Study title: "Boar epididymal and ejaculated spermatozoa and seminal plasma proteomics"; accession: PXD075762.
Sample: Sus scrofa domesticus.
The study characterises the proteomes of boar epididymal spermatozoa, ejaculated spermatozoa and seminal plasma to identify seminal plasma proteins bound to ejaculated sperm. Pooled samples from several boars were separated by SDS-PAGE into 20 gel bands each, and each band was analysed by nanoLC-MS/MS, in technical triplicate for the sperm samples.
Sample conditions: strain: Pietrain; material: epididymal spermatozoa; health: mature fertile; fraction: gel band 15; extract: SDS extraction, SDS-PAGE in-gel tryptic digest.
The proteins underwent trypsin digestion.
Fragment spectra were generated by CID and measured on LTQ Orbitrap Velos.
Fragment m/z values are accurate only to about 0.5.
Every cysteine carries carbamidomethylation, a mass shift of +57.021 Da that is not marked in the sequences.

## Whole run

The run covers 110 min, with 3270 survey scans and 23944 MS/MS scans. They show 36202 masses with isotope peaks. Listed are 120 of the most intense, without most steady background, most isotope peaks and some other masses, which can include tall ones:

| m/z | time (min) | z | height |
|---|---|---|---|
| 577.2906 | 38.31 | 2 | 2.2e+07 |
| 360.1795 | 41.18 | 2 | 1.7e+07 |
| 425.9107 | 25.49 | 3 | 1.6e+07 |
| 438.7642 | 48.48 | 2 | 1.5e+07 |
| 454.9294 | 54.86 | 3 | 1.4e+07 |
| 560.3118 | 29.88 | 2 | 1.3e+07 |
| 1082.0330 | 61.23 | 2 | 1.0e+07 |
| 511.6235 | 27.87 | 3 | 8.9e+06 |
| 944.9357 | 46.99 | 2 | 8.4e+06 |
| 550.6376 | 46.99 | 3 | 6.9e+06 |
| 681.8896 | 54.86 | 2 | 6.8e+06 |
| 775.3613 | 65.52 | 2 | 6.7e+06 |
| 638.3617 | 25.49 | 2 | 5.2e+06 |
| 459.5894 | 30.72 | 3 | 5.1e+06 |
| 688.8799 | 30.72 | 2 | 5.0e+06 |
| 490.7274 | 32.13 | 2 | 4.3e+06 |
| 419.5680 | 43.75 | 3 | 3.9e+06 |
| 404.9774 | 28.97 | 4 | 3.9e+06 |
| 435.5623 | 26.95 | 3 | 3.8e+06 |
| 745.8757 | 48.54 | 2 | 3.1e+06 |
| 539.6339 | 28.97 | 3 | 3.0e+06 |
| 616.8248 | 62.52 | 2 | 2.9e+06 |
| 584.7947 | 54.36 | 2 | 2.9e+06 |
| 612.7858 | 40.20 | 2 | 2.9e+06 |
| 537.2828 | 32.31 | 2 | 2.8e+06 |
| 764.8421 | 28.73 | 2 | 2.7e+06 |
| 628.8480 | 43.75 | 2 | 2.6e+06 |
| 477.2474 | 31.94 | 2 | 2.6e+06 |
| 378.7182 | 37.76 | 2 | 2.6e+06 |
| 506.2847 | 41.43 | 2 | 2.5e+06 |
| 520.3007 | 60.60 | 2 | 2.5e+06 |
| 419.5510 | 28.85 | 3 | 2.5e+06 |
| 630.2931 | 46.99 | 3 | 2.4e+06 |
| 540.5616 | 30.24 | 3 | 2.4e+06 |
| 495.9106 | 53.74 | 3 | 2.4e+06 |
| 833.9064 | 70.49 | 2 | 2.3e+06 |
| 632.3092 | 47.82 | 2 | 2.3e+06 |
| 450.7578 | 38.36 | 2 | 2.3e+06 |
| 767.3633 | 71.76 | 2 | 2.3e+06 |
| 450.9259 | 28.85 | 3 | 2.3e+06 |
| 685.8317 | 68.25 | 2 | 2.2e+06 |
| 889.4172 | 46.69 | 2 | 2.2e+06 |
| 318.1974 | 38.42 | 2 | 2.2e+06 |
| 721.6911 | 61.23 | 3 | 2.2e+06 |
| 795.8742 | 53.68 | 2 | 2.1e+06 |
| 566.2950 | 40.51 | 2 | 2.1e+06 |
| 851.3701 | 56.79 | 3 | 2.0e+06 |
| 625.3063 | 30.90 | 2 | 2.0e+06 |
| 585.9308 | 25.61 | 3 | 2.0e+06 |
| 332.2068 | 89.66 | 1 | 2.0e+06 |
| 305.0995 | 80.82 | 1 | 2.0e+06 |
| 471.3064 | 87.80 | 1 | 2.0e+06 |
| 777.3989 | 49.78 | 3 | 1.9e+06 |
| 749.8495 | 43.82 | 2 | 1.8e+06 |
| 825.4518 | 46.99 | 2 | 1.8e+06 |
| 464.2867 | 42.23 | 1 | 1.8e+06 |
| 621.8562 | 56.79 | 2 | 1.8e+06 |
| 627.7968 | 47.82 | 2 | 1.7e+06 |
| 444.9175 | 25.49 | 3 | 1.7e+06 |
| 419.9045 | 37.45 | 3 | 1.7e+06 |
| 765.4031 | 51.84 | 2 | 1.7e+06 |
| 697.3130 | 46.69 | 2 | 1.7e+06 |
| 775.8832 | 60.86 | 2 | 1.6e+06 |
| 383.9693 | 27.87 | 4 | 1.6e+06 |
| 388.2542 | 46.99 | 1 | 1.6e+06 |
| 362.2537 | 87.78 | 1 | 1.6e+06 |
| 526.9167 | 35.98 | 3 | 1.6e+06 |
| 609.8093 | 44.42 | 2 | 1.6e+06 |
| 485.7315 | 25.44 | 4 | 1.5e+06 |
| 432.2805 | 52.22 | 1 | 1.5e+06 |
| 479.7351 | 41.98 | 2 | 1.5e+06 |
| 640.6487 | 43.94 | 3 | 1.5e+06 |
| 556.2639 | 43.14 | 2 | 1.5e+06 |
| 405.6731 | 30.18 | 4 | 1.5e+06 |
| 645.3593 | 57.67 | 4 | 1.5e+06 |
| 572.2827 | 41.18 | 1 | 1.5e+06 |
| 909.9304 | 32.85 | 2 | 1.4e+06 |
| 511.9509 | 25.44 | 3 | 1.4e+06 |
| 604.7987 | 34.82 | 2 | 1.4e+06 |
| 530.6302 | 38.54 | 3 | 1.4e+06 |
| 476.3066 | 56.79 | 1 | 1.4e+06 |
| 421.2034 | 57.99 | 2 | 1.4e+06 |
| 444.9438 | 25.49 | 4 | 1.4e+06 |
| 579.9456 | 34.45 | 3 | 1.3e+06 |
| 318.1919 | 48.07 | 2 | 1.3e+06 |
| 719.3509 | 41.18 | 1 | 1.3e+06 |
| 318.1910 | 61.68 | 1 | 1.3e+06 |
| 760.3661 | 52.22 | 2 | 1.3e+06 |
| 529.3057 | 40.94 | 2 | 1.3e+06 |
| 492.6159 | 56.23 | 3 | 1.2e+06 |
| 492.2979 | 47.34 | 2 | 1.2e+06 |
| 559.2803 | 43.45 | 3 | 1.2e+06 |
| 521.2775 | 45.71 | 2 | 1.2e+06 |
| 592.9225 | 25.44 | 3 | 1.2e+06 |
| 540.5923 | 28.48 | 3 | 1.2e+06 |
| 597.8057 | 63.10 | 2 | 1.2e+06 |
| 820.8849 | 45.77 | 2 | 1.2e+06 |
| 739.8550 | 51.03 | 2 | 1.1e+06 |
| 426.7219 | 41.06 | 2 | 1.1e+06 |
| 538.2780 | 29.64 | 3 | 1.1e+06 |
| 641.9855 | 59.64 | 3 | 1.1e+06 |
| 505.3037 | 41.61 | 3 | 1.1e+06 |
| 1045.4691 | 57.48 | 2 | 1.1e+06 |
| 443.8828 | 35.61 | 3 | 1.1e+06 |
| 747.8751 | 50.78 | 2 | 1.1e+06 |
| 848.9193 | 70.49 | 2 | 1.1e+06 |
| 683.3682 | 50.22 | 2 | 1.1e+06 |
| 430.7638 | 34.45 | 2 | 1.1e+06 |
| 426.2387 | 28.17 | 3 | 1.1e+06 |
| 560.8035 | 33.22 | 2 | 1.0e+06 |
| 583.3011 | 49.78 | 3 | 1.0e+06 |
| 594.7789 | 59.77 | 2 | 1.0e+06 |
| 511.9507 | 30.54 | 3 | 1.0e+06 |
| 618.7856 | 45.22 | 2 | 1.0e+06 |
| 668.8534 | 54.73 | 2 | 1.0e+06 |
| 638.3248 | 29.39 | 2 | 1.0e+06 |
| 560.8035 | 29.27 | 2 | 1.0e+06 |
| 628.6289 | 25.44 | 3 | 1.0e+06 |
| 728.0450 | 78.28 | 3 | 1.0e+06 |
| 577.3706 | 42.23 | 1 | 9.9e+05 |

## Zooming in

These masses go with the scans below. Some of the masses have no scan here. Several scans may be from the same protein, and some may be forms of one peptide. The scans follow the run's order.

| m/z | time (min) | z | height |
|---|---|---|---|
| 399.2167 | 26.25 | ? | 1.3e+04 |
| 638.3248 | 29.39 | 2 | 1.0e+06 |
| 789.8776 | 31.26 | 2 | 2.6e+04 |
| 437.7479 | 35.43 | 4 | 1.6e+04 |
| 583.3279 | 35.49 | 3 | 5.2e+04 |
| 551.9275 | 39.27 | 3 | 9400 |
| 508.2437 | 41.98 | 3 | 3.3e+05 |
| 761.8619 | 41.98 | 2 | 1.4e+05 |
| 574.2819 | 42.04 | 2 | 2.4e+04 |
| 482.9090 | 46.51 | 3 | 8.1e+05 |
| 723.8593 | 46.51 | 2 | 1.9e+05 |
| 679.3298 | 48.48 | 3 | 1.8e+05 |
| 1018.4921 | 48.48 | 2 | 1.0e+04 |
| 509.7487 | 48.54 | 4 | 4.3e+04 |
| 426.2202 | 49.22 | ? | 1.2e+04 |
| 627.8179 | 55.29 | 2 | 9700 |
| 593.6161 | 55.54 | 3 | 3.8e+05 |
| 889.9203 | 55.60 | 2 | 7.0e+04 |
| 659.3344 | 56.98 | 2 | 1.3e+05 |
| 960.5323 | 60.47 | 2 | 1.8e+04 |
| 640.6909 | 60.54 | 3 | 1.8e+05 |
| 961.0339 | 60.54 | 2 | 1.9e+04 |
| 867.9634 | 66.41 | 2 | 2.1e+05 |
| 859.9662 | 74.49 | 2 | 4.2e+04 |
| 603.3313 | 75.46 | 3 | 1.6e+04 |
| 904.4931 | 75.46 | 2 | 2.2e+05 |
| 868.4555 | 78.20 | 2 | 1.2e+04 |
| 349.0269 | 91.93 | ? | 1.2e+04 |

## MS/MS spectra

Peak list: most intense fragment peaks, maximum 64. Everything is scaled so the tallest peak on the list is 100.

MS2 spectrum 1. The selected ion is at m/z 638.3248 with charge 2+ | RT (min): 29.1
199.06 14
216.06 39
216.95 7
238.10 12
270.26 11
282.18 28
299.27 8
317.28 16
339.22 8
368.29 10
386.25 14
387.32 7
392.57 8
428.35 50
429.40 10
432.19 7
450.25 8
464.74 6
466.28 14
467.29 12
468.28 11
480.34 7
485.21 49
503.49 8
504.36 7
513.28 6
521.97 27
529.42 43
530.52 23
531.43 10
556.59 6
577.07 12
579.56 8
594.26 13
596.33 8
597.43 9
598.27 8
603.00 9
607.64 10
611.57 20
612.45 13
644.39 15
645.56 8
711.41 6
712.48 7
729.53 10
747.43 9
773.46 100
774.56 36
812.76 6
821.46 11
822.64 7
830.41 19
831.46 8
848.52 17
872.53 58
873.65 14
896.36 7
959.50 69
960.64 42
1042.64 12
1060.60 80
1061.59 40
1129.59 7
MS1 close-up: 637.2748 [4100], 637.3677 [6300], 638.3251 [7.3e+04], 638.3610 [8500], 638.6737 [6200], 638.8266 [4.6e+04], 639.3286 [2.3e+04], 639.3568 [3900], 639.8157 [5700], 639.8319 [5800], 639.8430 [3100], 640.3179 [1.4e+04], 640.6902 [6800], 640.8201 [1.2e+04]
Peak labels: b2-NH3 (199.06); b2 (216.06); b3-H2O (299.27); b3 (317.28); b4-H2O (386.25); y4 (428.35); y4 iso1 (429.40); y9^2+ (480.34); b5-H2O (485.21); b5 (503.49); y10-H2O^2+ (521.97); y5 (529.42); y6 (644.39); b7 (747.43); y7 (773.46); y7 iso1 (774.56); b8-H2O (830.41); b8 (848.52); y8 (872.53); y8 iso1 (873.65); y9 (959.50); y9 iso1 (960.64); y10-H2O (1042.64); y10 (1060.60); y10 iso1 (1061.59); b11 (1129.59)
Candidate peptides:
  SQTSVEDTPALK: 99%
Source protein: Sperm surface protein Sp17 (SPA17, A0A8D0M0X5)

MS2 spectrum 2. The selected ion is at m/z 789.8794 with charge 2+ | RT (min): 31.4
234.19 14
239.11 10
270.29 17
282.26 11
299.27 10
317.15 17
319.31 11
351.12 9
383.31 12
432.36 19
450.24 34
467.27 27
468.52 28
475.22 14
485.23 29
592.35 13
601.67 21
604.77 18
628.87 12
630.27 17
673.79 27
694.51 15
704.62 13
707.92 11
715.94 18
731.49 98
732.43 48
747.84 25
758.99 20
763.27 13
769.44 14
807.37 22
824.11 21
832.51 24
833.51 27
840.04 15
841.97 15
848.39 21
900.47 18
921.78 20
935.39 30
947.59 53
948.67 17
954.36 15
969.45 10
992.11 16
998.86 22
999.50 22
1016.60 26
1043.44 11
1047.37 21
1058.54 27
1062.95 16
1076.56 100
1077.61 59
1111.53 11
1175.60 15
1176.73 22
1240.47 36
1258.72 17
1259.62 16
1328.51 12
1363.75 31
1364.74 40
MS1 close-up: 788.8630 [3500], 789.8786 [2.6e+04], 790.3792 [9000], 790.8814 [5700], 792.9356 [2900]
Peak labels: y2 (234.19); b3-H2O (299.27); b3 (317.15); y4 (450.24); b5-H2O (485.23); y7 (731.49); y7 iso1 (732.43); y8 (832.51); b8 (848.39); y9 (947.59); y9 iso1 (948.67); b10-NH3 (999.50); b10 (1016.60); y10-H2O (1058.54); y10 (1076.56); y10 iso1 (1077.61); b11-H2O (1111.53); y11 (1175.60); b12 (1258.72); b12 iso1 (1259.62); y13 (1363.75)
Candidate peptides:
  SQTSVEDTPALESSK: 99%
Source protein: a variant or close relative of Sperm surface protein Sp17 (SPA17, A0A8D0M0X5)

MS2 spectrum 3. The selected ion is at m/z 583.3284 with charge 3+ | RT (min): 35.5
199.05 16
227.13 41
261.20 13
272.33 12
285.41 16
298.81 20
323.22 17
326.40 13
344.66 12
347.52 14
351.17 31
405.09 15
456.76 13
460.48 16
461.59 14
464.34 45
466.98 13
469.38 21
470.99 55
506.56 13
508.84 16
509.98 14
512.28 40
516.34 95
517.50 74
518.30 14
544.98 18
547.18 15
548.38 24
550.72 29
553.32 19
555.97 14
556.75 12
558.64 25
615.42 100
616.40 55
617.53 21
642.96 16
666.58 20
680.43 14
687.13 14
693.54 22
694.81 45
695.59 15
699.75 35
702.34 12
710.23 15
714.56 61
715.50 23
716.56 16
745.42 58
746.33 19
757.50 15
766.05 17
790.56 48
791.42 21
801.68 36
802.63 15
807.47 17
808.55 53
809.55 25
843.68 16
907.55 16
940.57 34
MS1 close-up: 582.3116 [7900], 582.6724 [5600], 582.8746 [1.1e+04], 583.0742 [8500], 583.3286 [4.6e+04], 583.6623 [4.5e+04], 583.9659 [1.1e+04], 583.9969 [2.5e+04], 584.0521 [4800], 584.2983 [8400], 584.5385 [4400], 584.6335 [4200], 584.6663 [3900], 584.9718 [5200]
Peak labels: a4 (323.22); b4 (351.17); b8^2+ (405.09); b5 (464.34); y9^2+ (470.99); b10-H2O^2+ (508.84); y5 (516.34); y6 (615.42); y12^2+ (642.96); b7 (693.54); y13^2+ (699.75); y7 (714.56); y7 iso1 (715.50); b15^2+ (766.05); b16^2+ (801.68); b8 (808.55); b8 iso1 (809.55); y8 (843.68); y9 (940.57)
Candidate peptides:
  GGVHLTKDPEVVGQLAK: 99%
Source protein: Succinate--CoA ligase [GDP-forming] subunit beta, mitochondrial (SUCLG2, P53590)

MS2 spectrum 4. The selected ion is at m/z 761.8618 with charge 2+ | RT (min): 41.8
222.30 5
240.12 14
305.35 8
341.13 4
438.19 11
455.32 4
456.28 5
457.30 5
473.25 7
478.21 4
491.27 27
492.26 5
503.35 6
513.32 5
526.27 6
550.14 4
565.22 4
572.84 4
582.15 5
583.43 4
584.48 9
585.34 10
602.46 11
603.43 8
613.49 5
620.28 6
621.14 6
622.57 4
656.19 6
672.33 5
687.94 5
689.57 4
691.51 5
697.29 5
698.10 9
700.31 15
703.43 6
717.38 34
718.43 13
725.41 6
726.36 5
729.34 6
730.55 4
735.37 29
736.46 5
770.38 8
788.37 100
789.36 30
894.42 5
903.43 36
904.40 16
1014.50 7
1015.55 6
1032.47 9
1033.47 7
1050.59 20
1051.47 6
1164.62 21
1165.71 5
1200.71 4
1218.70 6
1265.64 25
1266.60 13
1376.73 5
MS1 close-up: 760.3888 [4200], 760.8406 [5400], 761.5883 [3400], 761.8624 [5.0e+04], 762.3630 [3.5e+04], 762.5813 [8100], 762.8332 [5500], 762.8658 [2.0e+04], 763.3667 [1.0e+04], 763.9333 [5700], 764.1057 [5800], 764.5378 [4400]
Peak labels: b2-H2O (240.12); y3 (305.35); b3-H2O (341.13); b4-H2O (455.32); b4-NH3 (456.28); y4 (491.27); y4 iso1 (492.26); b5-H2O or y5-H2O (602.46); y6 (691.51); b6-H2O (717.38); b6-H2O iso1 (718.43); b6 (735.37); b6 iso1 (736.46); y7-H2O (770.38); y7 (788.37); y7 iso1 (789.36); y8 (903.43); y8 iso1 (904.40); b9-H2O (1014.50); b9 (1032.47); y9 (1050.59); y9 iso1 (1051.47); y10 (1164.62); y10 iso1 (1165.71); b10 (1218.70); y11 (1265.64); y11 iso1 (1266.60)
Candidate peptides:
  EKTNFDPAEWGTK: 99%
Source protein: Sperm surface protein Sp17 (SPA17, A0A8D0M0X5)

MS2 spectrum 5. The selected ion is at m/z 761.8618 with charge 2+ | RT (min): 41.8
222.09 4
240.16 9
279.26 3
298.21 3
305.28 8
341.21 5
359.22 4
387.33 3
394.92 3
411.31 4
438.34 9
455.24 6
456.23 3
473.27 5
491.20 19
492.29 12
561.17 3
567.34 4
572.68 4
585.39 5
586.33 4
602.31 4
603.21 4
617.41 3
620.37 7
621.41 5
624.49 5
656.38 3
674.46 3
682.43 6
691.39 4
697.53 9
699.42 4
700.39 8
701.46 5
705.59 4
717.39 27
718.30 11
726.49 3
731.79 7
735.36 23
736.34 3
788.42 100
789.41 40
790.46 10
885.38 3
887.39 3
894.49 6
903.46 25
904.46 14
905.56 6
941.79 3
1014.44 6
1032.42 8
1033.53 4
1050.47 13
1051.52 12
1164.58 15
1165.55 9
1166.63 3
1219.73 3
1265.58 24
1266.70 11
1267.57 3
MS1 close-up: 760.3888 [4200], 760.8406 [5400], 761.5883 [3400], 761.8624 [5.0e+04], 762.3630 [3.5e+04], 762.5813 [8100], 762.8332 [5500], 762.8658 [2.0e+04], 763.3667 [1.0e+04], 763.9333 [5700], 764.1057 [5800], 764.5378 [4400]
Same precursor as scan 4 and at about the same time. Recurring here: scan 4's b6, y3, y4, y6, y7, y9, y10 and y11.
Peak labels: b2-H2O (240.16); y3 (305.28); b3-H2O (341.21); b3 (359.22); y7^2+ (394.92); b4-H2O (455.24); y4 (491.20); y6 (691.39); y12^2+ (697.53); b6-H2O (717.39); b6 (735.36); b6 iso1 (736.34); y7 (788.42); y7 iso1 (789.41); y8 or b8 (903.46); b9-H2O (1014.44); y9 (1050.47); y10 (1164.58); y10 iso1 (1165.55); y11 (1265.58); y11 iso1 (1266.70)
Candidate peptides:
  EKTNFDPAEWGTK: 99%
Source protein: Sperm surface protein Sp17 (SPA17, A0A8D0M0X5)

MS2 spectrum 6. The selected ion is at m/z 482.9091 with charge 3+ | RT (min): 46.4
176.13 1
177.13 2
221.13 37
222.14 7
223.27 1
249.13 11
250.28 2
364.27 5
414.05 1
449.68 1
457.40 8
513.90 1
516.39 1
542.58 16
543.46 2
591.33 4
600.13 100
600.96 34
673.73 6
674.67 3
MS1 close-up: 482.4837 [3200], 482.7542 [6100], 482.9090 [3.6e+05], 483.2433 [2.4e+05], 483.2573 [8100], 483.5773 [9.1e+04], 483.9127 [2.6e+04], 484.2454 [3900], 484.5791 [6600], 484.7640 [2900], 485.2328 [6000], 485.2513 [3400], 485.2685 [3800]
Peak labels: a2 (221.13); b2 (249.13); b3 (364.27); y7^2+ (457.40); y9^2+ (542.58); y10^2+ (600.13); y11^2+ (673.73)
Candidate peptides:
  TFDGLSYRFQGR: 99%
Source protein: Zonadhesin (ZAN, Q28983)

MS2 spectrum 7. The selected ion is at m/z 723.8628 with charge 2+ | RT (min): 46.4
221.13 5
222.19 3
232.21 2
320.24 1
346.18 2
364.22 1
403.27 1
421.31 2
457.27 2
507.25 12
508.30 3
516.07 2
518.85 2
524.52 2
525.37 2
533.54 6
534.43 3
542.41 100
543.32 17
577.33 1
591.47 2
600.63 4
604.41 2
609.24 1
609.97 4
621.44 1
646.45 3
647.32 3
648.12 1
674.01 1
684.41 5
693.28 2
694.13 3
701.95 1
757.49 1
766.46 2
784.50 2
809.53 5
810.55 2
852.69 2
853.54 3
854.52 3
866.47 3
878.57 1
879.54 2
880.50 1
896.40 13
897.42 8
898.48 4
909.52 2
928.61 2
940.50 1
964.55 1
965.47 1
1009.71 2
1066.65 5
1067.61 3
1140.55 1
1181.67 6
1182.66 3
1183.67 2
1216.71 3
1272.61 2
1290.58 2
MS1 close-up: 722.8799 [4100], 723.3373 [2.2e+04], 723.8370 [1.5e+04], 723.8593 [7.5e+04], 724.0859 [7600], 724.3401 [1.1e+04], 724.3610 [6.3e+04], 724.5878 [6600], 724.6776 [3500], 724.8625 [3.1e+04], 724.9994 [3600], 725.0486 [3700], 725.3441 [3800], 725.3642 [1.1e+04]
Peak labels: a2 (221.13); y7^2+ (457.27); y4 (507.25); y4 iso1 (508.30); y9^2+ (542.41); y5-NH3 (646.45); b7-H2O (766.46); b7 (784.50); y6-NH3 (809.53); y6-NH3 iso1 (810.55); y7-NH3 (896.40); y7-NH3 iso1 (897.42); y9-NH3 (1066.65); y9-NH3 iso1 (1067.61); y10-NH3 (1181.67); y10-NH3 iso1 (1182.66); b11 (1272.61)
Candidate peptides:
  TFDGLSYRFQGR: 98%
Source protein: Zonadhesin (ZAN, Q28983)

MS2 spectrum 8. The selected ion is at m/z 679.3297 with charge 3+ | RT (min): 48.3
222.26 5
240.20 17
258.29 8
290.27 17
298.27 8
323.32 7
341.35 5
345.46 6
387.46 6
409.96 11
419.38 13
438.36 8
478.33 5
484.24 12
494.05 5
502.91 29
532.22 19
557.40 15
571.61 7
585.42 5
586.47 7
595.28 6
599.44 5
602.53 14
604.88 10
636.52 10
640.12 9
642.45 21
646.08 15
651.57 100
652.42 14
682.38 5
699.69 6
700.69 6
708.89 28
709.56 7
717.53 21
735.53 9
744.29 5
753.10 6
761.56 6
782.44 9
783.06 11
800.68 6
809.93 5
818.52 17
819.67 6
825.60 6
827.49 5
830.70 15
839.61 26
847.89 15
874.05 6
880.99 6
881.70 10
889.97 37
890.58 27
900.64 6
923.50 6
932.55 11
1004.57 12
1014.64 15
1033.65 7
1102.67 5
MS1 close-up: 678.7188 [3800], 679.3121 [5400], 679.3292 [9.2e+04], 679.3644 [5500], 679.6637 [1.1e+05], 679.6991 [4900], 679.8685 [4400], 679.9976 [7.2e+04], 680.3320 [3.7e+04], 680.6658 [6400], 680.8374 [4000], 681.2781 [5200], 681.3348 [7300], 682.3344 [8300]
Compared with scan 4, the neutral mass is about 513.26 Da heavier. Shared peaks include that scan's b6. Shifted by that mass: that scan's y3 to 818.52 (y7 here), y4 to 1004.57 (y8 here).
Peak labels: b2-H2O (240.20); b2 (258.29); y2 (290.27); b3-H2O (341.35); y7^2+ (409.96); y3 (419.38); y8^2+ (502.91); y4 (532.22); y16^3+ (636.52); y5-H2O or y11-H2O^2+ (642.45); y11^2+ (651.57); y12^2+ (708.89); b6-H2O (717.53); b6 (735.53); b13^2+ (753.10); y6 (761.56); y13^2+ (782.44); y7 (818.52); y7 iso1 (819.67); y14-H2O^2+ (830.70); y14^2+ (839.61); b15^2+ (874.05); y15^2+ (889.97); y8 (1004.57)
Candidate peptides:
  EKTNFDPAEWGTKIEDR: 99%
Source protein: Sperm surface protein Sp17 (SPA17, A0A8D0M0X5)

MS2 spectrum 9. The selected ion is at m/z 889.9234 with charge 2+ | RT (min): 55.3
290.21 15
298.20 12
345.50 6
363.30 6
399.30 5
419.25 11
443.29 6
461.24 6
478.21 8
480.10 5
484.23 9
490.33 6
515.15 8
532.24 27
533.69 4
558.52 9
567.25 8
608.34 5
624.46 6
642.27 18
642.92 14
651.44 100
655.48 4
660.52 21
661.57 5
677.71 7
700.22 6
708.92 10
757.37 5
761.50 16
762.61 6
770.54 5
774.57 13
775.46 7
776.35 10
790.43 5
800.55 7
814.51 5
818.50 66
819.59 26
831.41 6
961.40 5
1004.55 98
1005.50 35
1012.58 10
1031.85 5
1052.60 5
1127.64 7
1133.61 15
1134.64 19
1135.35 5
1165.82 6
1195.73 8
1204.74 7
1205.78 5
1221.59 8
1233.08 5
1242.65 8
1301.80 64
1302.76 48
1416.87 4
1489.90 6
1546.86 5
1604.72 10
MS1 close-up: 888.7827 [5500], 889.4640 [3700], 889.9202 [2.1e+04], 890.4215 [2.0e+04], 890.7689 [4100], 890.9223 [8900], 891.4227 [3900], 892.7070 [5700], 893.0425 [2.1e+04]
Compared with scan 8, this peptide measures about 257.14 Da lighter. Shared peaks include that scan's y2, y3, y4, y6, y7, y8, y11^2+ and y12^2+. Shifted by that mass: that scan's b6 to 478.21 (b4 here).
Peak labels: y2 (290.21); b3 (363.30); y3 (419.25); b4-NH3 (461.24); b4 (478.21); y4 (532.24); y9-H2O^2+ (558.52); y9^2+ (567.25); y11^2+ (651.44); y5 (660.52); y5 iso1 (661.57); y12^2+ (708.92); b7-H2O (757.37); y6 (761.50); y6 iso1 (762.61); y7-H2O (800.55); y7 (818.50); y7 iso1 (819.59); b8 (961.40); y8 (1004.55); y8 iso1 (1005.50); y9 (1133.61); y10 (1204.74); y10 iso1 (1205.78); y11 (1301.80); y11 iso1 (1302.76); y12 (1416.87); b13 (1489.90); y13-NH3 (1546.86); b14 (1604.72)
Candidate peptides:
  TNFDPAEWGTKIEDR: 99%
Source protein: Sperm surface protein Sp17 (SPA17, A0A8D0M0X5)

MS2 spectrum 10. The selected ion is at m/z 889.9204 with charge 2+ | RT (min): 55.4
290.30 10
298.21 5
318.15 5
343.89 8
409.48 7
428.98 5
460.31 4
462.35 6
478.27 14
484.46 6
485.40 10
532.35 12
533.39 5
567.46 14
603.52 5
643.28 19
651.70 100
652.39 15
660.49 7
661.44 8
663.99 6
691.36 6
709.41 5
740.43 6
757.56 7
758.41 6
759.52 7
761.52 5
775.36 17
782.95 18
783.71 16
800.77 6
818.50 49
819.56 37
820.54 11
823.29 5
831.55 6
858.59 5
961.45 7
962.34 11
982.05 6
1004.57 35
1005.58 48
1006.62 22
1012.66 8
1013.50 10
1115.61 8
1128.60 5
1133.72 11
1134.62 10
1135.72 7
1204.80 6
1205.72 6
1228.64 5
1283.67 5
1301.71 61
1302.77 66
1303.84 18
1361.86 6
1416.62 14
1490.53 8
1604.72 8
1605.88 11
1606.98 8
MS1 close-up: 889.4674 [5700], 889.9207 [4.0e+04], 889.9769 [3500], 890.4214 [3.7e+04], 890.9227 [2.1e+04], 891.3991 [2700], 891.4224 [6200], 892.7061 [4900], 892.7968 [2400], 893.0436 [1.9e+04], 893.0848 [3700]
Same precursor as scan 9 and at about the same time. Shared peaks include scan 9's y7, y8, y9, y9^2+, y10, y11, y11^2+ and y12.
Peak labels: y2 (290.30); b4-H2O (460.31); b4 (478.27); y4 (532.35); y4 iso1 (533.39); y9^2+ (567.46); y11^2+ (651.70); y5 (660.49); y6 (761.52); b7 (775.36); y7 (818.50); b8 (961.45); y8 (1004.57); y9-H2O (1115.61); y9 (1133.72); y10 (1204.80); y11-H2O (1283.67); y11 (1301.71); y12 (1416.62); b14 (1604.72)
Candidate peptides:
  TNFDPAEWGTKIEDR: 99%
Source protein: Sperm surface protein Sp17 (SPA17, A0A8D0M0X5)

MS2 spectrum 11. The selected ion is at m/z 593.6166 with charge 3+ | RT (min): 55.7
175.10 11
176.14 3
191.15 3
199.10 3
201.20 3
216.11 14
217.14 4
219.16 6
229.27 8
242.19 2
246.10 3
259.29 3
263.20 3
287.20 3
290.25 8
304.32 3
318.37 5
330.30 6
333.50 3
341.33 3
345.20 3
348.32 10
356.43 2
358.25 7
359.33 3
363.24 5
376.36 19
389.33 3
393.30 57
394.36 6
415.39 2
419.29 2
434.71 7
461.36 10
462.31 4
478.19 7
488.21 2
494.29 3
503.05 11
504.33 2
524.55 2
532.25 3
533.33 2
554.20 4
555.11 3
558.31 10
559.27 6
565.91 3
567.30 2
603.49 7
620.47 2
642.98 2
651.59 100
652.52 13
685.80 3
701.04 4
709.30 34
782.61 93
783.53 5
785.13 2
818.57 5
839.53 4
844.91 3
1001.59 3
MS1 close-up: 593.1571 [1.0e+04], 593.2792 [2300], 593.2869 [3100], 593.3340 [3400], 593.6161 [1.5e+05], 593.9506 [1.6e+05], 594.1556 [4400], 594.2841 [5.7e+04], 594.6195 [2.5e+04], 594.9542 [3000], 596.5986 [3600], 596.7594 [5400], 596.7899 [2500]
Same neutral mass as scan 10, at another charge and at about the same time. The peaks in common include scan 10's b4, y2, y4, y7, y9^2+ and y11^2+.
Peak labels: y1 (175.10); b2-NH3 (199.10); b2 (216.11); y2 (290.25); b3-H2O (345.20); b3 (363.24); y3 (419.29); b4 (478.19); y8^2+ (503.05); y4 (532.25); y9-H2O^2+ or b5-NH3 (558.31); y9^2+ (567.30); y11^2+ (651.59); y12^2+ (709.30); y13^2+ (782.61); y7 (818.57); y14^2+ (839.53)
Candidate peptides:
  TNFDPAEWGTKIEDR: 99%
Source protein: Sperm surface protein Sp17 (SPA17, A0A8D0M0X5)

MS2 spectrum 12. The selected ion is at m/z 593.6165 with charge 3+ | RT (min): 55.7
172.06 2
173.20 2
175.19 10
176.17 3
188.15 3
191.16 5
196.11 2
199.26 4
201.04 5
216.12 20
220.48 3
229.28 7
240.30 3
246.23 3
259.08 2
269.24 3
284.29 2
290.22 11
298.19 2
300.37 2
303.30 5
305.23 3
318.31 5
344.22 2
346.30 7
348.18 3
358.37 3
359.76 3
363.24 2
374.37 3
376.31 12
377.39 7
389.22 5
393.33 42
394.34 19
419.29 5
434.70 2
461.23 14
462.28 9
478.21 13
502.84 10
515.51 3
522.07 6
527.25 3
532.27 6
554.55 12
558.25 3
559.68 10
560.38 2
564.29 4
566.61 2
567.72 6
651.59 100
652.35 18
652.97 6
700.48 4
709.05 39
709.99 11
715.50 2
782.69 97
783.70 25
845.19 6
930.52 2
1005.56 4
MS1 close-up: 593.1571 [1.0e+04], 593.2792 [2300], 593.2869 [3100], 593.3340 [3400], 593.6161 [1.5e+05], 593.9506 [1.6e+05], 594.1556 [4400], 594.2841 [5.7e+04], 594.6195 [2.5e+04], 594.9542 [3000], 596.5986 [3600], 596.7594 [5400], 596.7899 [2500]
Same precursor as scan 11 and at about the same time. Recurring here: that scan's y1, y2, y3, y4, y8^2+, y11^2+, y12^2+ and y13^2+.
Peak labels: y1 (175.19); a2 (188.15); b2 (216.12); y2 (290.22); b3 (363.24); y3 (419.29); b4-NH3 (461.23); b4 (478.21); y8^2+ (502.84); y4 (532.27); y11^2+ (651.59); y12^2+ (709.05); y13^2+ (782.69)
Candidate peptides:
  TNFDPAEWGTKIEDR: 99%
Source protein: Sperm surface protein Sp17 (SPA17, A0A8D0M0X5)

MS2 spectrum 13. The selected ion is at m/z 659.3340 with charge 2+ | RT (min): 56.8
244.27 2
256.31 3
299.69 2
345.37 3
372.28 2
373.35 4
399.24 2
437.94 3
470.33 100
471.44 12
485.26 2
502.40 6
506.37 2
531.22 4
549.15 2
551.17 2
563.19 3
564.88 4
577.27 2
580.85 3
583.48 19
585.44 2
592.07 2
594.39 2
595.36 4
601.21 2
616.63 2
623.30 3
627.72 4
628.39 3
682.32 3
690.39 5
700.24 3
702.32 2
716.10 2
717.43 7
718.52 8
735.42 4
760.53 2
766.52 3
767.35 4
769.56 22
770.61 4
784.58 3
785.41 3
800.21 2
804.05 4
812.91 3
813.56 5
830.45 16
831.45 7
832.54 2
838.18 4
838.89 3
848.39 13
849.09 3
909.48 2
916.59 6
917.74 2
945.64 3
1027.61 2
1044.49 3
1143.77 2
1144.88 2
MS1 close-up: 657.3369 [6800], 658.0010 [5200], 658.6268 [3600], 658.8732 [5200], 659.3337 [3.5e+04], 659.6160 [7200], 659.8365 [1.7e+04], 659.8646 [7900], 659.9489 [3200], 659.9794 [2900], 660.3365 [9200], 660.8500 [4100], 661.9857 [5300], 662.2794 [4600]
Peak labels: y3 (373.35); y4 (470.33); y4 iso1 (471.44); b5-H2O (531.22); y5 (583.48); b6-H2O (717.43); b6 (735.42); y6 (769.56); y6 iso1 (770.61); b7-H2O (830.45); b7 (848.39); y7 (916.59); y7 iso1 (917.74); b9 (1044.49); b10 (1143.77); b10 iso1 (1144.88)
Candidate peptides:
  GTDQM[+15.9949]WLPVVR: 99%
Source protein: Phosphoglycerate mutase (PGAM2, B5KJG2)

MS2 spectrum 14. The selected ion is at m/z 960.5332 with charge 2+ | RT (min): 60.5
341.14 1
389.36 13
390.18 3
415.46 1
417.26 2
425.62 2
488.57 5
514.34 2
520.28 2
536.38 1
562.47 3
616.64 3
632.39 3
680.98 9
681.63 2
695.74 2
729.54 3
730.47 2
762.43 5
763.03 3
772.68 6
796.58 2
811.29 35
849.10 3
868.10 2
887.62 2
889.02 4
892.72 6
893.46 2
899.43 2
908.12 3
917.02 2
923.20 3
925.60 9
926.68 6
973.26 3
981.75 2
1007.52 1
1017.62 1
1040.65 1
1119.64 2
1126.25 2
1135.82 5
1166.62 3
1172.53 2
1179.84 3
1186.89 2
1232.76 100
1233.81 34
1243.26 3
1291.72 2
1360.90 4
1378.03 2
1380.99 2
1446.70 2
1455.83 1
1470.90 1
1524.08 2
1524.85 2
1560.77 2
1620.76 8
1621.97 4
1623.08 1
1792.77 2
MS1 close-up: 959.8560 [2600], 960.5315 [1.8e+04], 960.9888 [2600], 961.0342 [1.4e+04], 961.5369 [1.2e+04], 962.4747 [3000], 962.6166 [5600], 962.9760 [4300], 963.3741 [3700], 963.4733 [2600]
Peak labels: y3 (389.36); y3 iso1 (390.18); y4 (488.57); y5 (616.64); y11^2+ (680.98); y6 (729.54); y12^2+ (762.43); y13^2+ (811.29); y7 (892.72); y9 (1135.82); y10 (1232.76); y10 iso1 (1233.81); y11 (1360.90)
Candidate peptides:
  VSIPYKPNEYLQVTLR: 99%
Source protein: Zonadhesin (ZAN, Q28983)

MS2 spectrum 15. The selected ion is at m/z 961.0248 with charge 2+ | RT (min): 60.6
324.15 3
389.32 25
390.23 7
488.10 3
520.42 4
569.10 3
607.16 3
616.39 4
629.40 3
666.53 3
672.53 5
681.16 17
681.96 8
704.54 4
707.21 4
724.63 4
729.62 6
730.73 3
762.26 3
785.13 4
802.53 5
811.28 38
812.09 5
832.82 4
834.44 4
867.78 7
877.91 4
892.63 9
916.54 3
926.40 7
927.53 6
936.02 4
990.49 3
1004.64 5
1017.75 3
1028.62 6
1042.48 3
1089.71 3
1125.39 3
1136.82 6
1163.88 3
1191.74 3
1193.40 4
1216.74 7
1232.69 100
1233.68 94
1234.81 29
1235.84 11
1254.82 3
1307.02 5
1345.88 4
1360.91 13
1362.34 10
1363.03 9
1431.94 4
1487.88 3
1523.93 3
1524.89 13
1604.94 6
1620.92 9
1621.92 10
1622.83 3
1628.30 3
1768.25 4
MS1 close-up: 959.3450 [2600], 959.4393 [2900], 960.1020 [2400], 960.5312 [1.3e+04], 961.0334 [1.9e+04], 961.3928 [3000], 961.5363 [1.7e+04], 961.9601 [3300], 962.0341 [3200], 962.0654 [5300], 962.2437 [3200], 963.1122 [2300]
Peak labels: y3 (389.32); y3 iso1 (390.23); y5 (616.39); y11^2+ (681.16); y6 (729.62); y6 iso1 (730.73); y13^2+ (811.28); y14^2+ (867.78); y7 (892.63); y8-NH3 (1004.64); b9 (1028.62); b10 (1191.74); y10 (1232.69); y10 iso1 (1233.68); y11 (1360.91); y12 (1523.93); a14 (1604.94); y13 (1620.92); y13 iso1 (1621.92)
Candidate peptides:
  VSIPYKPNEYLQVTLR as its M+1 isotope: 45%
  VSIPYKPN[+0.9840]EYLQVTLR: 20%
  VSIPYKPNEYLQ[+0.9840]VTLR: 15%
  another sequence or form: 20%
Source protein: Zonadhesin (ZAN, Q28983), if the peptide is right

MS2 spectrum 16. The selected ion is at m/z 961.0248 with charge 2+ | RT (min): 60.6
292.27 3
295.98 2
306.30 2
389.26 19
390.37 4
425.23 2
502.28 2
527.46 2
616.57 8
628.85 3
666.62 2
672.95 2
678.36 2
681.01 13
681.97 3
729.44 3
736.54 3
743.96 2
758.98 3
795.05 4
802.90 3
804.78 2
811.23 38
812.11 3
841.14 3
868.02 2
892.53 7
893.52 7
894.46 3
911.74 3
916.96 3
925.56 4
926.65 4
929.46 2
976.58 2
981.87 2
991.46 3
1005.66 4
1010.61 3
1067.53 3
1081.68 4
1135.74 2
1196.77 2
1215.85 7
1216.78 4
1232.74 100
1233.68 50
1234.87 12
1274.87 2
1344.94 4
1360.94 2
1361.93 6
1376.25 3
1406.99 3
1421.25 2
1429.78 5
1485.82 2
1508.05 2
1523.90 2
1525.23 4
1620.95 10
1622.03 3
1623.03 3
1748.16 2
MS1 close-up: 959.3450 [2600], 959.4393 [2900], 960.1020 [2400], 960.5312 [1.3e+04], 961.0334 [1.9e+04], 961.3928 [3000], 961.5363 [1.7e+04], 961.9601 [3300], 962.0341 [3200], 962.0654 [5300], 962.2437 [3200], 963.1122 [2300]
Peak labels: y3 (389.26); y3 iso1 (390.37); y5 (616.57); y6 (729.44); y13^2+ (811.23); y14^2+ (868.02); y7 (892.53); y15^2+ (911.74); y10-H2O (1215.85); y11-NH3 (1344.94); y11 (1361.93)
Candidate peptides:
  VSIPYKPN[+0.9840]EYLQVTLR: 45%
  VSIPYKPNEYLQ[+0.9840]VTLR: 10%
  another sequence or form: 45%
Too few site-determining ions to place the modification firmly.
Source protein: Zonadhesin (ZAN, Q28983), if the peptide is right

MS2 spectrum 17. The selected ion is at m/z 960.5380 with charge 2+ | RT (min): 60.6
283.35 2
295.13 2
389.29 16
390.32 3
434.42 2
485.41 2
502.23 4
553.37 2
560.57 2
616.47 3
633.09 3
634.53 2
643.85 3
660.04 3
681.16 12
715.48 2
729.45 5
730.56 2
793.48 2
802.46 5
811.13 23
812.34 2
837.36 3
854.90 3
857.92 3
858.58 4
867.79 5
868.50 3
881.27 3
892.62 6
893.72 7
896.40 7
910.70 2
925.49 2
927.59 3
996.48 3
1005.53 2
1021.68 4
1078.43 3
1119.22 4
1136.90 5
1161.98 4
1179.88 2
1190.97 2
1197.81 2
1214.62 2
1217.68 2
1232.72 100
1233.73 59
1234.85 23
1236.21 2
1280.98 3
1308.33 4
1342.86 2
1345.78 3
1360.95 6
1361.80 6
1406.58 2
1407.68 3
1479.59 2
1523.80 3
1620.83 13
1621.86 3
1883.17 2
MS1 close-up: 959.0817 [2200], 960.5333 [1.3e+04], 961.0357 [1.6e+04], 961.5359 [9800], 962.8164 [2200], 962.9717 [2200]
Same precursor as scan 14 and at about the same time. Shared peaks include scan 14's y3, y5, y6, y7, y10, y11, y11^2+ and y13^2+.
Peak labels: y3 (389.29); y3 iso1 (390.32); y5 (616.47); y11^2+ (681.16); y6 (729.45); y6 iso1 (730.56); y13^2+ (811.13); y14-H2O^2+ (858.58); y14^2+ (867.79); y7 (892.62); y8 (1021.68); y10-H2O (1214.62); y10 (1232.72); y10 iso1 (1233.73); y11-H2O (1342.86); y11 (1360.95); y11 iso1 (1361.80); y12 (1523.80); y13 (1620.83); y13 iso1 (1621.86)
Candidate peptides:
  VSIPYKPNEYLQVTLR: 90%
Source protein: Zonadhesin (ZAN, Q28983)

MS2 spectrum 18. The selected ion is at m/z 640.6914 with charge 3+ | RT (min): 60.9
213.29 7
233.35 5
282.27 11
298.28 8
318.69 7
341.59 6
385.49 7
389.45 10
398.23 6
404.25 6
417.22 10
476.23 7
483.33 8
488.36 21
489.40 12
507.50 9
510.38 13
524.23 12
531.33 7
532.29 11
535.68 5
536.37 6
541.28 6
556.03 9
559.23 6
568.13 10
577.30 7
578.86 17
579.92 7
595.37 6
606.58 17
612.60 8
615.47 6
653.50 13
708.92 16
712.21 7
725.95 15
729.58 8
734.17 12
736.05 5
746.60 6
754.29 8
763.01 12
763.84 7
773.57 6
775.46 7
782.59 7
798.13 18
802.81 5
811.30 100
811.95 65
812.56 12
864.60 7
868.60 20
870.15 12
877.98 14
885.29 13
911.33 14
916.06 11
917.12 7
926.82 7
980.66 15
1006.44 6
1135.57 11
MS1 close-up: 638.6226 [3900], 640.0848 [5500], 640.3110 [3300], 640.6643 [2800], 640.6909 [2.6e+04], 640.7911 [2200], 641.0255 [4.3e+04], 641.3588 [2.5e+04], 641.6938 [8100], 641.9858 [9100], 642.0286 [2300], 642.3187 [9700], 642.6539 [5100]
Same neutral mass as scan 14, at another charge and at about the same time. The peaks in common include scan 14's y3, y4, y6, y9 and y13^2+.
Peak labels: b3-H2O (282.27); y3 (389.45); y4 (488.36); a5 (532.29); y9^2+ (568.13); y14^3+ (578.86); y6 (729.58); y13^2+ (811.30); y15^2+ (911.33); y9 (1135.57)
Candidate peptides:
  VSIPYKPNEYLQVTLR: 90%
Source protein: Zonadhesin (ZAN, Q28983)

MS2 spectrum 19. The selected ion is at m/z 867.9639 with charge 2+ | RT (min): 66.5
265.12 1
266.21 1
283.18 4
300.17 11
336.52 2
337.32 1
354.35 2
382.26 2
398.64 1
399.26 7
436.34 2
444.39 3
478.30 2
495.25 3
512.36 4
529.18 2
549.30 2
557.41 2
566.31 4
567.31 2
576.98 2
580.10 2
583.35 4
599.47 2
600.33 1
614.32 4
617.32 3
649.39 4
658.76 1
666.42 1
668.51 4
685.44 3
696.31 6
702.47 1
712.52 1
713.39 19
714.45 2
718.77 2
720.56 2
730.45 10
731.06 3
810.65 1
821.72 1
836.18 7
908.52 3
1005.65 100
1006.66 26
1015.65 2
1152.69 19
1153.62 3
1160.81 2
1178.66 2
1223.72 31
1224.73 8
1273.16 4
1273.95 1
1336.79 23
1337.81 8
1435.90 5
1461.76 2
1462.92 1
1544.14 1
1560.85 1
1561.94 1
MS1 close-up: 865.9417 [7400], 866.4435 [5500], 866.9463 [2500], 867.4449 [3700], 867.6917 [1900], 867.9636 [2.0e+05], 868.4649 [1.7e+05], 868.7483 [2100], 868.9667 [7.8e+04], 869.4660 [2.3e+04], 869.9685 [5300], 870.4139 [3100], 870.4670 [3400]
Peak labels: b3-NH3 (283.18); b3 (300.17); b4-NH3 (382.26); b4 (399.26); y4 (444.39); b5-NH3 (495.25); b5 (512.36); y5 (557.41); b6-NH3 (566.31); b6-NH3 iso1 (567.31); y10^2+ (576.98); b6 (583.35); b7-NH3 (713.39); b7-NH3 iso1 (714.45); y13^2+ (718.77); y6 (720.56); b7 (730.45); y8 (908.52); y9 (1005.65); y9 iso1 (1006.66); y10 (1152.69); y10 iso1 (1153.62); b11 (1178.66); y11 (1223.72); y11 iso1 (1224.73); y12 (1336.79); y12 iso1 (1337.81); y13 (1435.90); b15 (1560.85); b15 iso1 (1561.94)
Candidate peptides:
  NNAVIAM[+15.9949]PSTYLGLVR: 99%
Source protein: Zonadhesin (ZAN, Q28983)

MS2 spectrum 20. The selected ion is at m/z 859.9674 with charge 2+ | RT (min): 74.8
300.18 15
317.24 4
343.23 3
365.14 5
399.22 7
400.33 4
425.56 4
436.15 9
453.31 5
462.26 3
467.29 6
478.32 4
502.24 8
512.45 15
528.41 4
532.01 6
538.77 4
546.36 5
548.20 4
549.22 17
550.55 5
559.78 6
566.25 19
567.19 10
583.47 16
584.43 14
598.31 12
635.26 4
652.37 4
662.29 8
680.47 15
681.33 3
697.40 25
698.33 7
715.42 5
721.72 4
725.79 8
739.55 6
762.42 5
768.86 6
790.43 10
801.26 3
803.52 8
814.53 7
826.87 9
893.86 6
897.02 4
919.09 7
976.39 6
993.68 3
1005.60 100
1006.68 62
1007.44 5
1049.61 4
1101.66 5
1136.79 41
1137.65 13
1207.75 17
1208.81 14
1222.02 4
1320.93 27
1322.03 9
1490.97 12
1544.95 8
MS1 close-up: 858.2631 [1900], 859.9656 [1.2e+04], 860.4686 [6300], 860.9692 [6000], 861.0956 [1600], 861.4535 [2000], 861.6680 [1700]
Compared with scan 19, the neutral mass is about 15.99 Da lighter. The peaks in common include scan 19's b3, b4, b5, b6 and y9. Moved by the same mass: scan 19's b15 to 1544.95, y10 to 1136.79, y11 to 1207.75, y12 to 1320.93.
Peak labels: b3 (300.18); b4 (399.22); b5 (512.45); b6 (583.47); b7-NH3 (697.40); b7-NH3 iso1 (698.33); y9 (1005.60); y9 iso1 (1006.68); y10 (1136.79); y10 iso1 (1137.65); y11 (1207.75); y11 iso1 (1208.81); y12 (1320.93); y12 iso1 (1322.03); y14 (1490.97); b15 (1544.95)
Candidate peptides:
  NNAVIAMPSTYLGLVR: 90%
Source protein: Zonadhesin (ZAN, Q28983)

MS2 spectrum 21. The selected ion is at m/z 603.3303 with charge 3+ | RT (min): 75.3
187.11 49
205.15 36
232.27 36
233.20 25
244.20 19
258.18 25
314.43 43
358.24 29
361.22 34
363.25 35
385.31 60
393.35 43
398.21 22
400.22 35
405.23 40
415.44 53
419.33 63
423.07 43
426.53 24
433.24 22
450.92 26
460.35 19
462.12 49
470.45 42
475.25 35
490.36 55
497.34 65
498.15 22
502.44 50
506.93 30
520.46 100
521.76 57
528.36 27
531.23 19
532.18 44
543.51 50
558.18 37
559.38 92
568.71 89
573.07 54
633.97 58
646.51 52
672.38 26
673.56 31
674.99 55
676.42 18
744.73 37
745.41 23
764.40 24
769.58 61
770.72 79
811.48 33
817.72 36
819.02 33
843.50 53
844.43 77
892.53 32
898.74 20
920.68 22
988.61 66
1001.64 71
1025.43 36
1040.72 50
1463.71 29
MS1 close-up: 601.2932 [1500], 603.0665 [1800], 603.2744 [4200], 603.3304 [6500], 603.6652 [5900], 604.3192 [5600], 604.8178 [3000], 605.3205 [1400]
Peak labels: a2 (187.11); y2 (232.27); y3 (361.22); y4 (460.35); b10^2+ (520.46); y5 (559.38); b11^2+ (568.71); y12^2+ (633.97); y6 (672.38); b13^2+ (674.99); y7 (769.58); b8 (811.48); b16^2+ (817.72); y8 (898.74)
Candidate peptides:
  TLDVLPDGVEPLVVEGR: 99%
Source protein: Zonadhesin (ZAN, Q28983)

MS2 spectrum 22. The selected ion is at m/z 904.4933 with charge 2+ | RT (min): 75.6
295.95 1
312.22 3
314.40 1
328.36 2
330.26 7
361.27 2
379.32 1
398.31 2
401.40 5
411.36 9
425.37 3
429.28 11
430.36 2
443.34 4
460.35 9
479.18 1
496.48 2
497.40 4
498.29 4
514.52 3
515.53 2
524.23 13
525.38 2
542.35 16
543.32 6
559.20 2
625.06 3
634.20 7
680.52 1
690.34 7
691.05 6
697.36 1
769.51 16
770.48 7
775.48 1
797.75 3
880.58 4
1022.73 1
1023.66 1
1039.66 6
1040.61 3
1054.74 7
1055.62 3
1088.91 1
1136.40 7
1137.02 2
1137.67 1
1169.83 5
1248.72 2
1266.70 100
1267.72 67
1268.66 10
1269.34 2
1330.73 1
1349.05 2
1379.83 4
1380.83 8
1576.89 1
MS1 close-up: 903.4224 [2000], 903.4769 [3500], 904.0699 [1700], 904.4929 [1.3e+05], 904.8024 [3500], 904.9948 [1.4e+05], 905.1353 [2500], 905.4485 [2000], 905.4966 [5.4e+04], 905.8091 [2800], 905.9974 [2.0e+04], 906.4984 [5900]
The same neutral mass as scan 21, in a different charge state and at about the same time. The peaks in common include scan 21's y3, y4, y7 and y12^2+.
Peak labels: b3-H2O (312.22); b3 (330.26); y3 (361.27); a4 (401.40); b4-H2O (411.36); b4 (429.28); b4 iso1 (430.36); y4-NH3 (443.34); y4 (460.35); a5 (514.52); b5-H2O (524.23); b5-H2O iso1 (525.38); b5 (542.35); b5 iso1 (543.32); y12-H2O^2+ (625.06); y12^2+ (634.20); y7 (769.51); y7 iso1 (770.48); y15^2+ (797.75); y8-H2O (880.58); b10 (1039.66); b10 iso1 (1040.61); y10 (1054.74); y10 iso1 (1055.62); y11 (1169.83); y12-H2O (1248.72); y12 (1266.70); y12 iso1 (1267.72); y13 (1379.83)
Candidate peptides:
  TLDVLPDGVEPLVVEGR: 99%
Source protein: Zonadhesin (ZAN, Q28983)

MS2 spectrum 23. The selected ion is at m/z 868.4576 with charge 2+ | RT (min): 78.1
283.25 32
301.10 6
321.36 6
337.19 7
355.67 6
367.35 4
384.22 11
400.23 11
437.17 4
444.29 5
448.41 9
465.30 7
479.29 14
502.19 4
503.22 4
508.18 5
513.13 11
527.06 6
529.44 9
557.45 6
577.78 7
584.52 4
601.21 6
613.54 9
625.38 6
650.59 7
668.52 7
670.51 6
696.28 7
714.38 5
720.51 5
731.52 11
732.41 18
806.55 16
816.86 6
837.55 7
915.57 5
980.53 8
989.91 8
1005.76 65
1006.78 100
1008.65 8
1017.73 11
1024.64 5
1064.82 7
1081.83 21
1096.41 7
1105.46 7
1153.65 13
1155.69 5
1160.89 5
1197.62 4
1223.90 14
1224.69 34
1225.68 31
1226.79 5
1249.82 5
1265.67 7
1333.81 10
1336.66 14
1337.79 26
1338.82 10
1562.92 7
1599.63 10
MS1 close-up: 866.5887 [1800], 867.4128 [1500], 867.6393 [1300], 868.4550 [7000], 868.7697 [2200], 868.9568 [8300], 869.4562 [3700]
Relative to scan 19, the neutral mass is about 0.99 Da heavier. Shared peaks include scan 19's y4, y5, y6, y9, y11 and y12.
Peak labels: b3-H2O (283.25); b3 (301.10); b4 (400.23); y4 (444.29); b5 (513.13); y5 (557.45); b6 (584.52); b7-NH3 (714.38); y6 (720.51); b7 (731.52); b9 (915.57); y9 (1005.76); y11 (1223.90); y12 (1336.66)
Candidate peptides:
  N[+0.9840]NAVIAM[+15.9949]PSTYLGLVR: 50%
  NN[+0.9840]AVIAM[+15.9949]PSTYLGLVR: 45%
Too few site-determining ions to place the modification firmly.
Source protein: Zonadhesin (ZAN, Q28983)

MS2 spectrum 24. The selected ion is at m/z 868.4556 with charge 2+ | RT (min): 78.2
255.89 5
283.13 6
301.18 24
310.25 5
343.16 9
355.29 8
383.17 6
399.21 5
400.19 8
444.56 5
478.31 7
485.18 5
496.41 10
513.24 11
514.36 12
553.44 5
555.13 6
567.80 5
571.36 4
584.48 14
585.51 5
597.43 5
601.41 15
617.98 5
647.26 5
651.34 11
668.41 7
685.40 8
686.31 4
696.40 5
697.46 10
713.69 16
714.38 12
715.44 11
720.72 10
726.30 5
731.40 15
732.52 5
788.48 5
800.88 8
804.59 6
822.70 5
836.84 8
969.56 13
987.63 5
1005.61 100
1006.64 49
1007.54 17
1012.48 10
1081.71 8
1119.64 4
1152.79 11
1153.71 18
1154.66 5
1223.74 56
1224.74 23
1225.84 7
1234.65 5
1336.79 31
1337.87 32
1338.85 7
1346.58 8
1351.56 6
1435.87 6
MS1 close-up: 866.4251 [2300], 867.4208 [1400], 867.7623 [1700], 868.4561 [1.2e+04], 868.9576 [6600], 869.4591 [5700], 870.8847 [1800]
Relative to scan 19, this peptide measures about 0.98 Da heavier. Recurring here: scan 19's y9, y10, y11, y12 and y13.
Peak labels: b3-H2O (283.13); b3 (301.18); b4-NH3 (383.17); b4 (400.19); b5-NH3 (496.41); b5 (513.24); b6 (584.48); b6 iso1 (585.51); b7-NH3 (714.38); b7 (731.40); b7 iso1 (732.52); y7-NH3 (804.59); y9-H2O (987.63); y9 (1005.61); y9 iso1 (1006.64); y10 (1152.79); y11 (1223.74); y11 iso1 (1224.74); y12 (1336.79); y12 iso1 (1337.87); y13 (1435.87)
Candidate peptides:
  NN[+0.9840]AVIAM[+15.9949]PSTYLGLVR: 75%
  N[+0.9840]NAVIAM[+15.9949]PSTYLGLVR: 15%
Too few site-determining ions to place the modification firmly.
Source protein: Zonadhesin (ZAN, Q28983)

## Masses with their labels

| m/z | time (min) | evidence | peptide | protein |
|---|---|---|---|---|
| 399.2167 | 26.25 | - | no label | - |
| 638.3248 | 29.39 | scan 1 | SQTSVEDTPALK | SPA17 |
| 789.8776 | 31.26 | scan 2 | SQTSVEDTPALESSK | a variant or close relative of SPA17 |
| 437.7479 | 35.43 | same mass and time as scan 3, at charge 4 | GGVHLTKDPEVVGQLAK | SUCLG2 |
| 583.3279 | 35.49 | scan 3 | GGVHLTKDPEVVGQLAK | SUCLG2 |
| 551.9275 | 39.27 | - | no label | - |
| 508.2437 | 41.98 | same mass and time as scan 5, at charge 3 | EKTNFDPAEWGTK | SPA17 |
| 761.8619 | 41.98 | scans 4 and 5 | EKTNFDPAEWGTK | SPA17 |
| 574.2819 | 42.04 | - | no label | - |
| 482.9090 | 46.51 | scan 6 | TFDGLSYRFQGR | ZAN |
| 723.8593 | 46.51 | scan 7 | TFDGLSYRFQGR | ZAN |
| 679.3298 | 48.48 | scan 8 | EKTNFDPAEWGTKIEDR | SPA17 |
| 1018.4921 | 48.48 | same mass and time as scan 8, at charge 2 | EKTNFDPAEWGTKIEDR | SPA17 |
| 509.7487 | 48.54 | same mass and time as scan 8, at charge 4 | EKTNFDPAEWGTKIEDR | SPA17 |
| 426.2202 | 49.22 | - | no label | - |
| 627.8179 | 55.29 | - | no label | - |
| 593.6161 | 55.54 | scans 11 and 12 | TNFDPAEWGTKIEDR | SPA17 |
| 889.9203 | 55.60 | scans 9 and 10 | TNFDPAEWGTKIEDR | SPA17 |
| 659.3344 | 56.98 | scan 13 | GTDQM[+15.9949]WLPVVR | PGAM2 |
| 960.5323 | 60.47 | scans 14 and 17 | VSIPYKPNEYLQVTLR | ZAN |
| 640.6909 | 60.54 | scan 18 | VSIPYKPNEYLQVTLR | ZAN |
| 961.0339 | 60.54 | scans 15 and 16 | VSIPYKPN[+0.9840]EYLQVTLR (only a guess) | ZAN, if the peptide is right |
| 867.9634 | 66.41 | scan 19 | NNAVIAM[+15.9949]PSTYLGLVR | ZAN |
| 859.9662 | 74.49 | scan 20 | NNAVIAMPSTYLGLVR | ZAN |
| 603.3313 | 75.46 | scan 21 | TLDVLPDGVEPLVVEGR | ZAN |
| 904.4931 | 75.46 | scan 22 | TLDVLPDGVEPLVVEGR | ZAN |
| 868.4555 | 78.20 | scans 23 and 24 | NN[+0.9840]AVIAM[+15.9949]PSTYLGLVR (site uncertain) | ZAN |
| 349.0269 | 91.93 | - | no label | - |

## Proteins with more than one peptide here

- Scans 1, 2, 4, 5, 8, 9, 10, 11 and 12: 5 peptides of Sperm surface protein Sp17 (SPA17, A0A8D0M0X5) or of its close relatives.
- Scans 6, 7, 14, 17, 18, 19, 20, 21, 22, 23 and 24: 4 peptides of Zonadhesin (ZAN, Q28983). These scans cover residues 1980-1991, 1999-2015, 2054-2069 and 2089-2104 of its 2476 residues. Scans 15 and 16 may belong here too.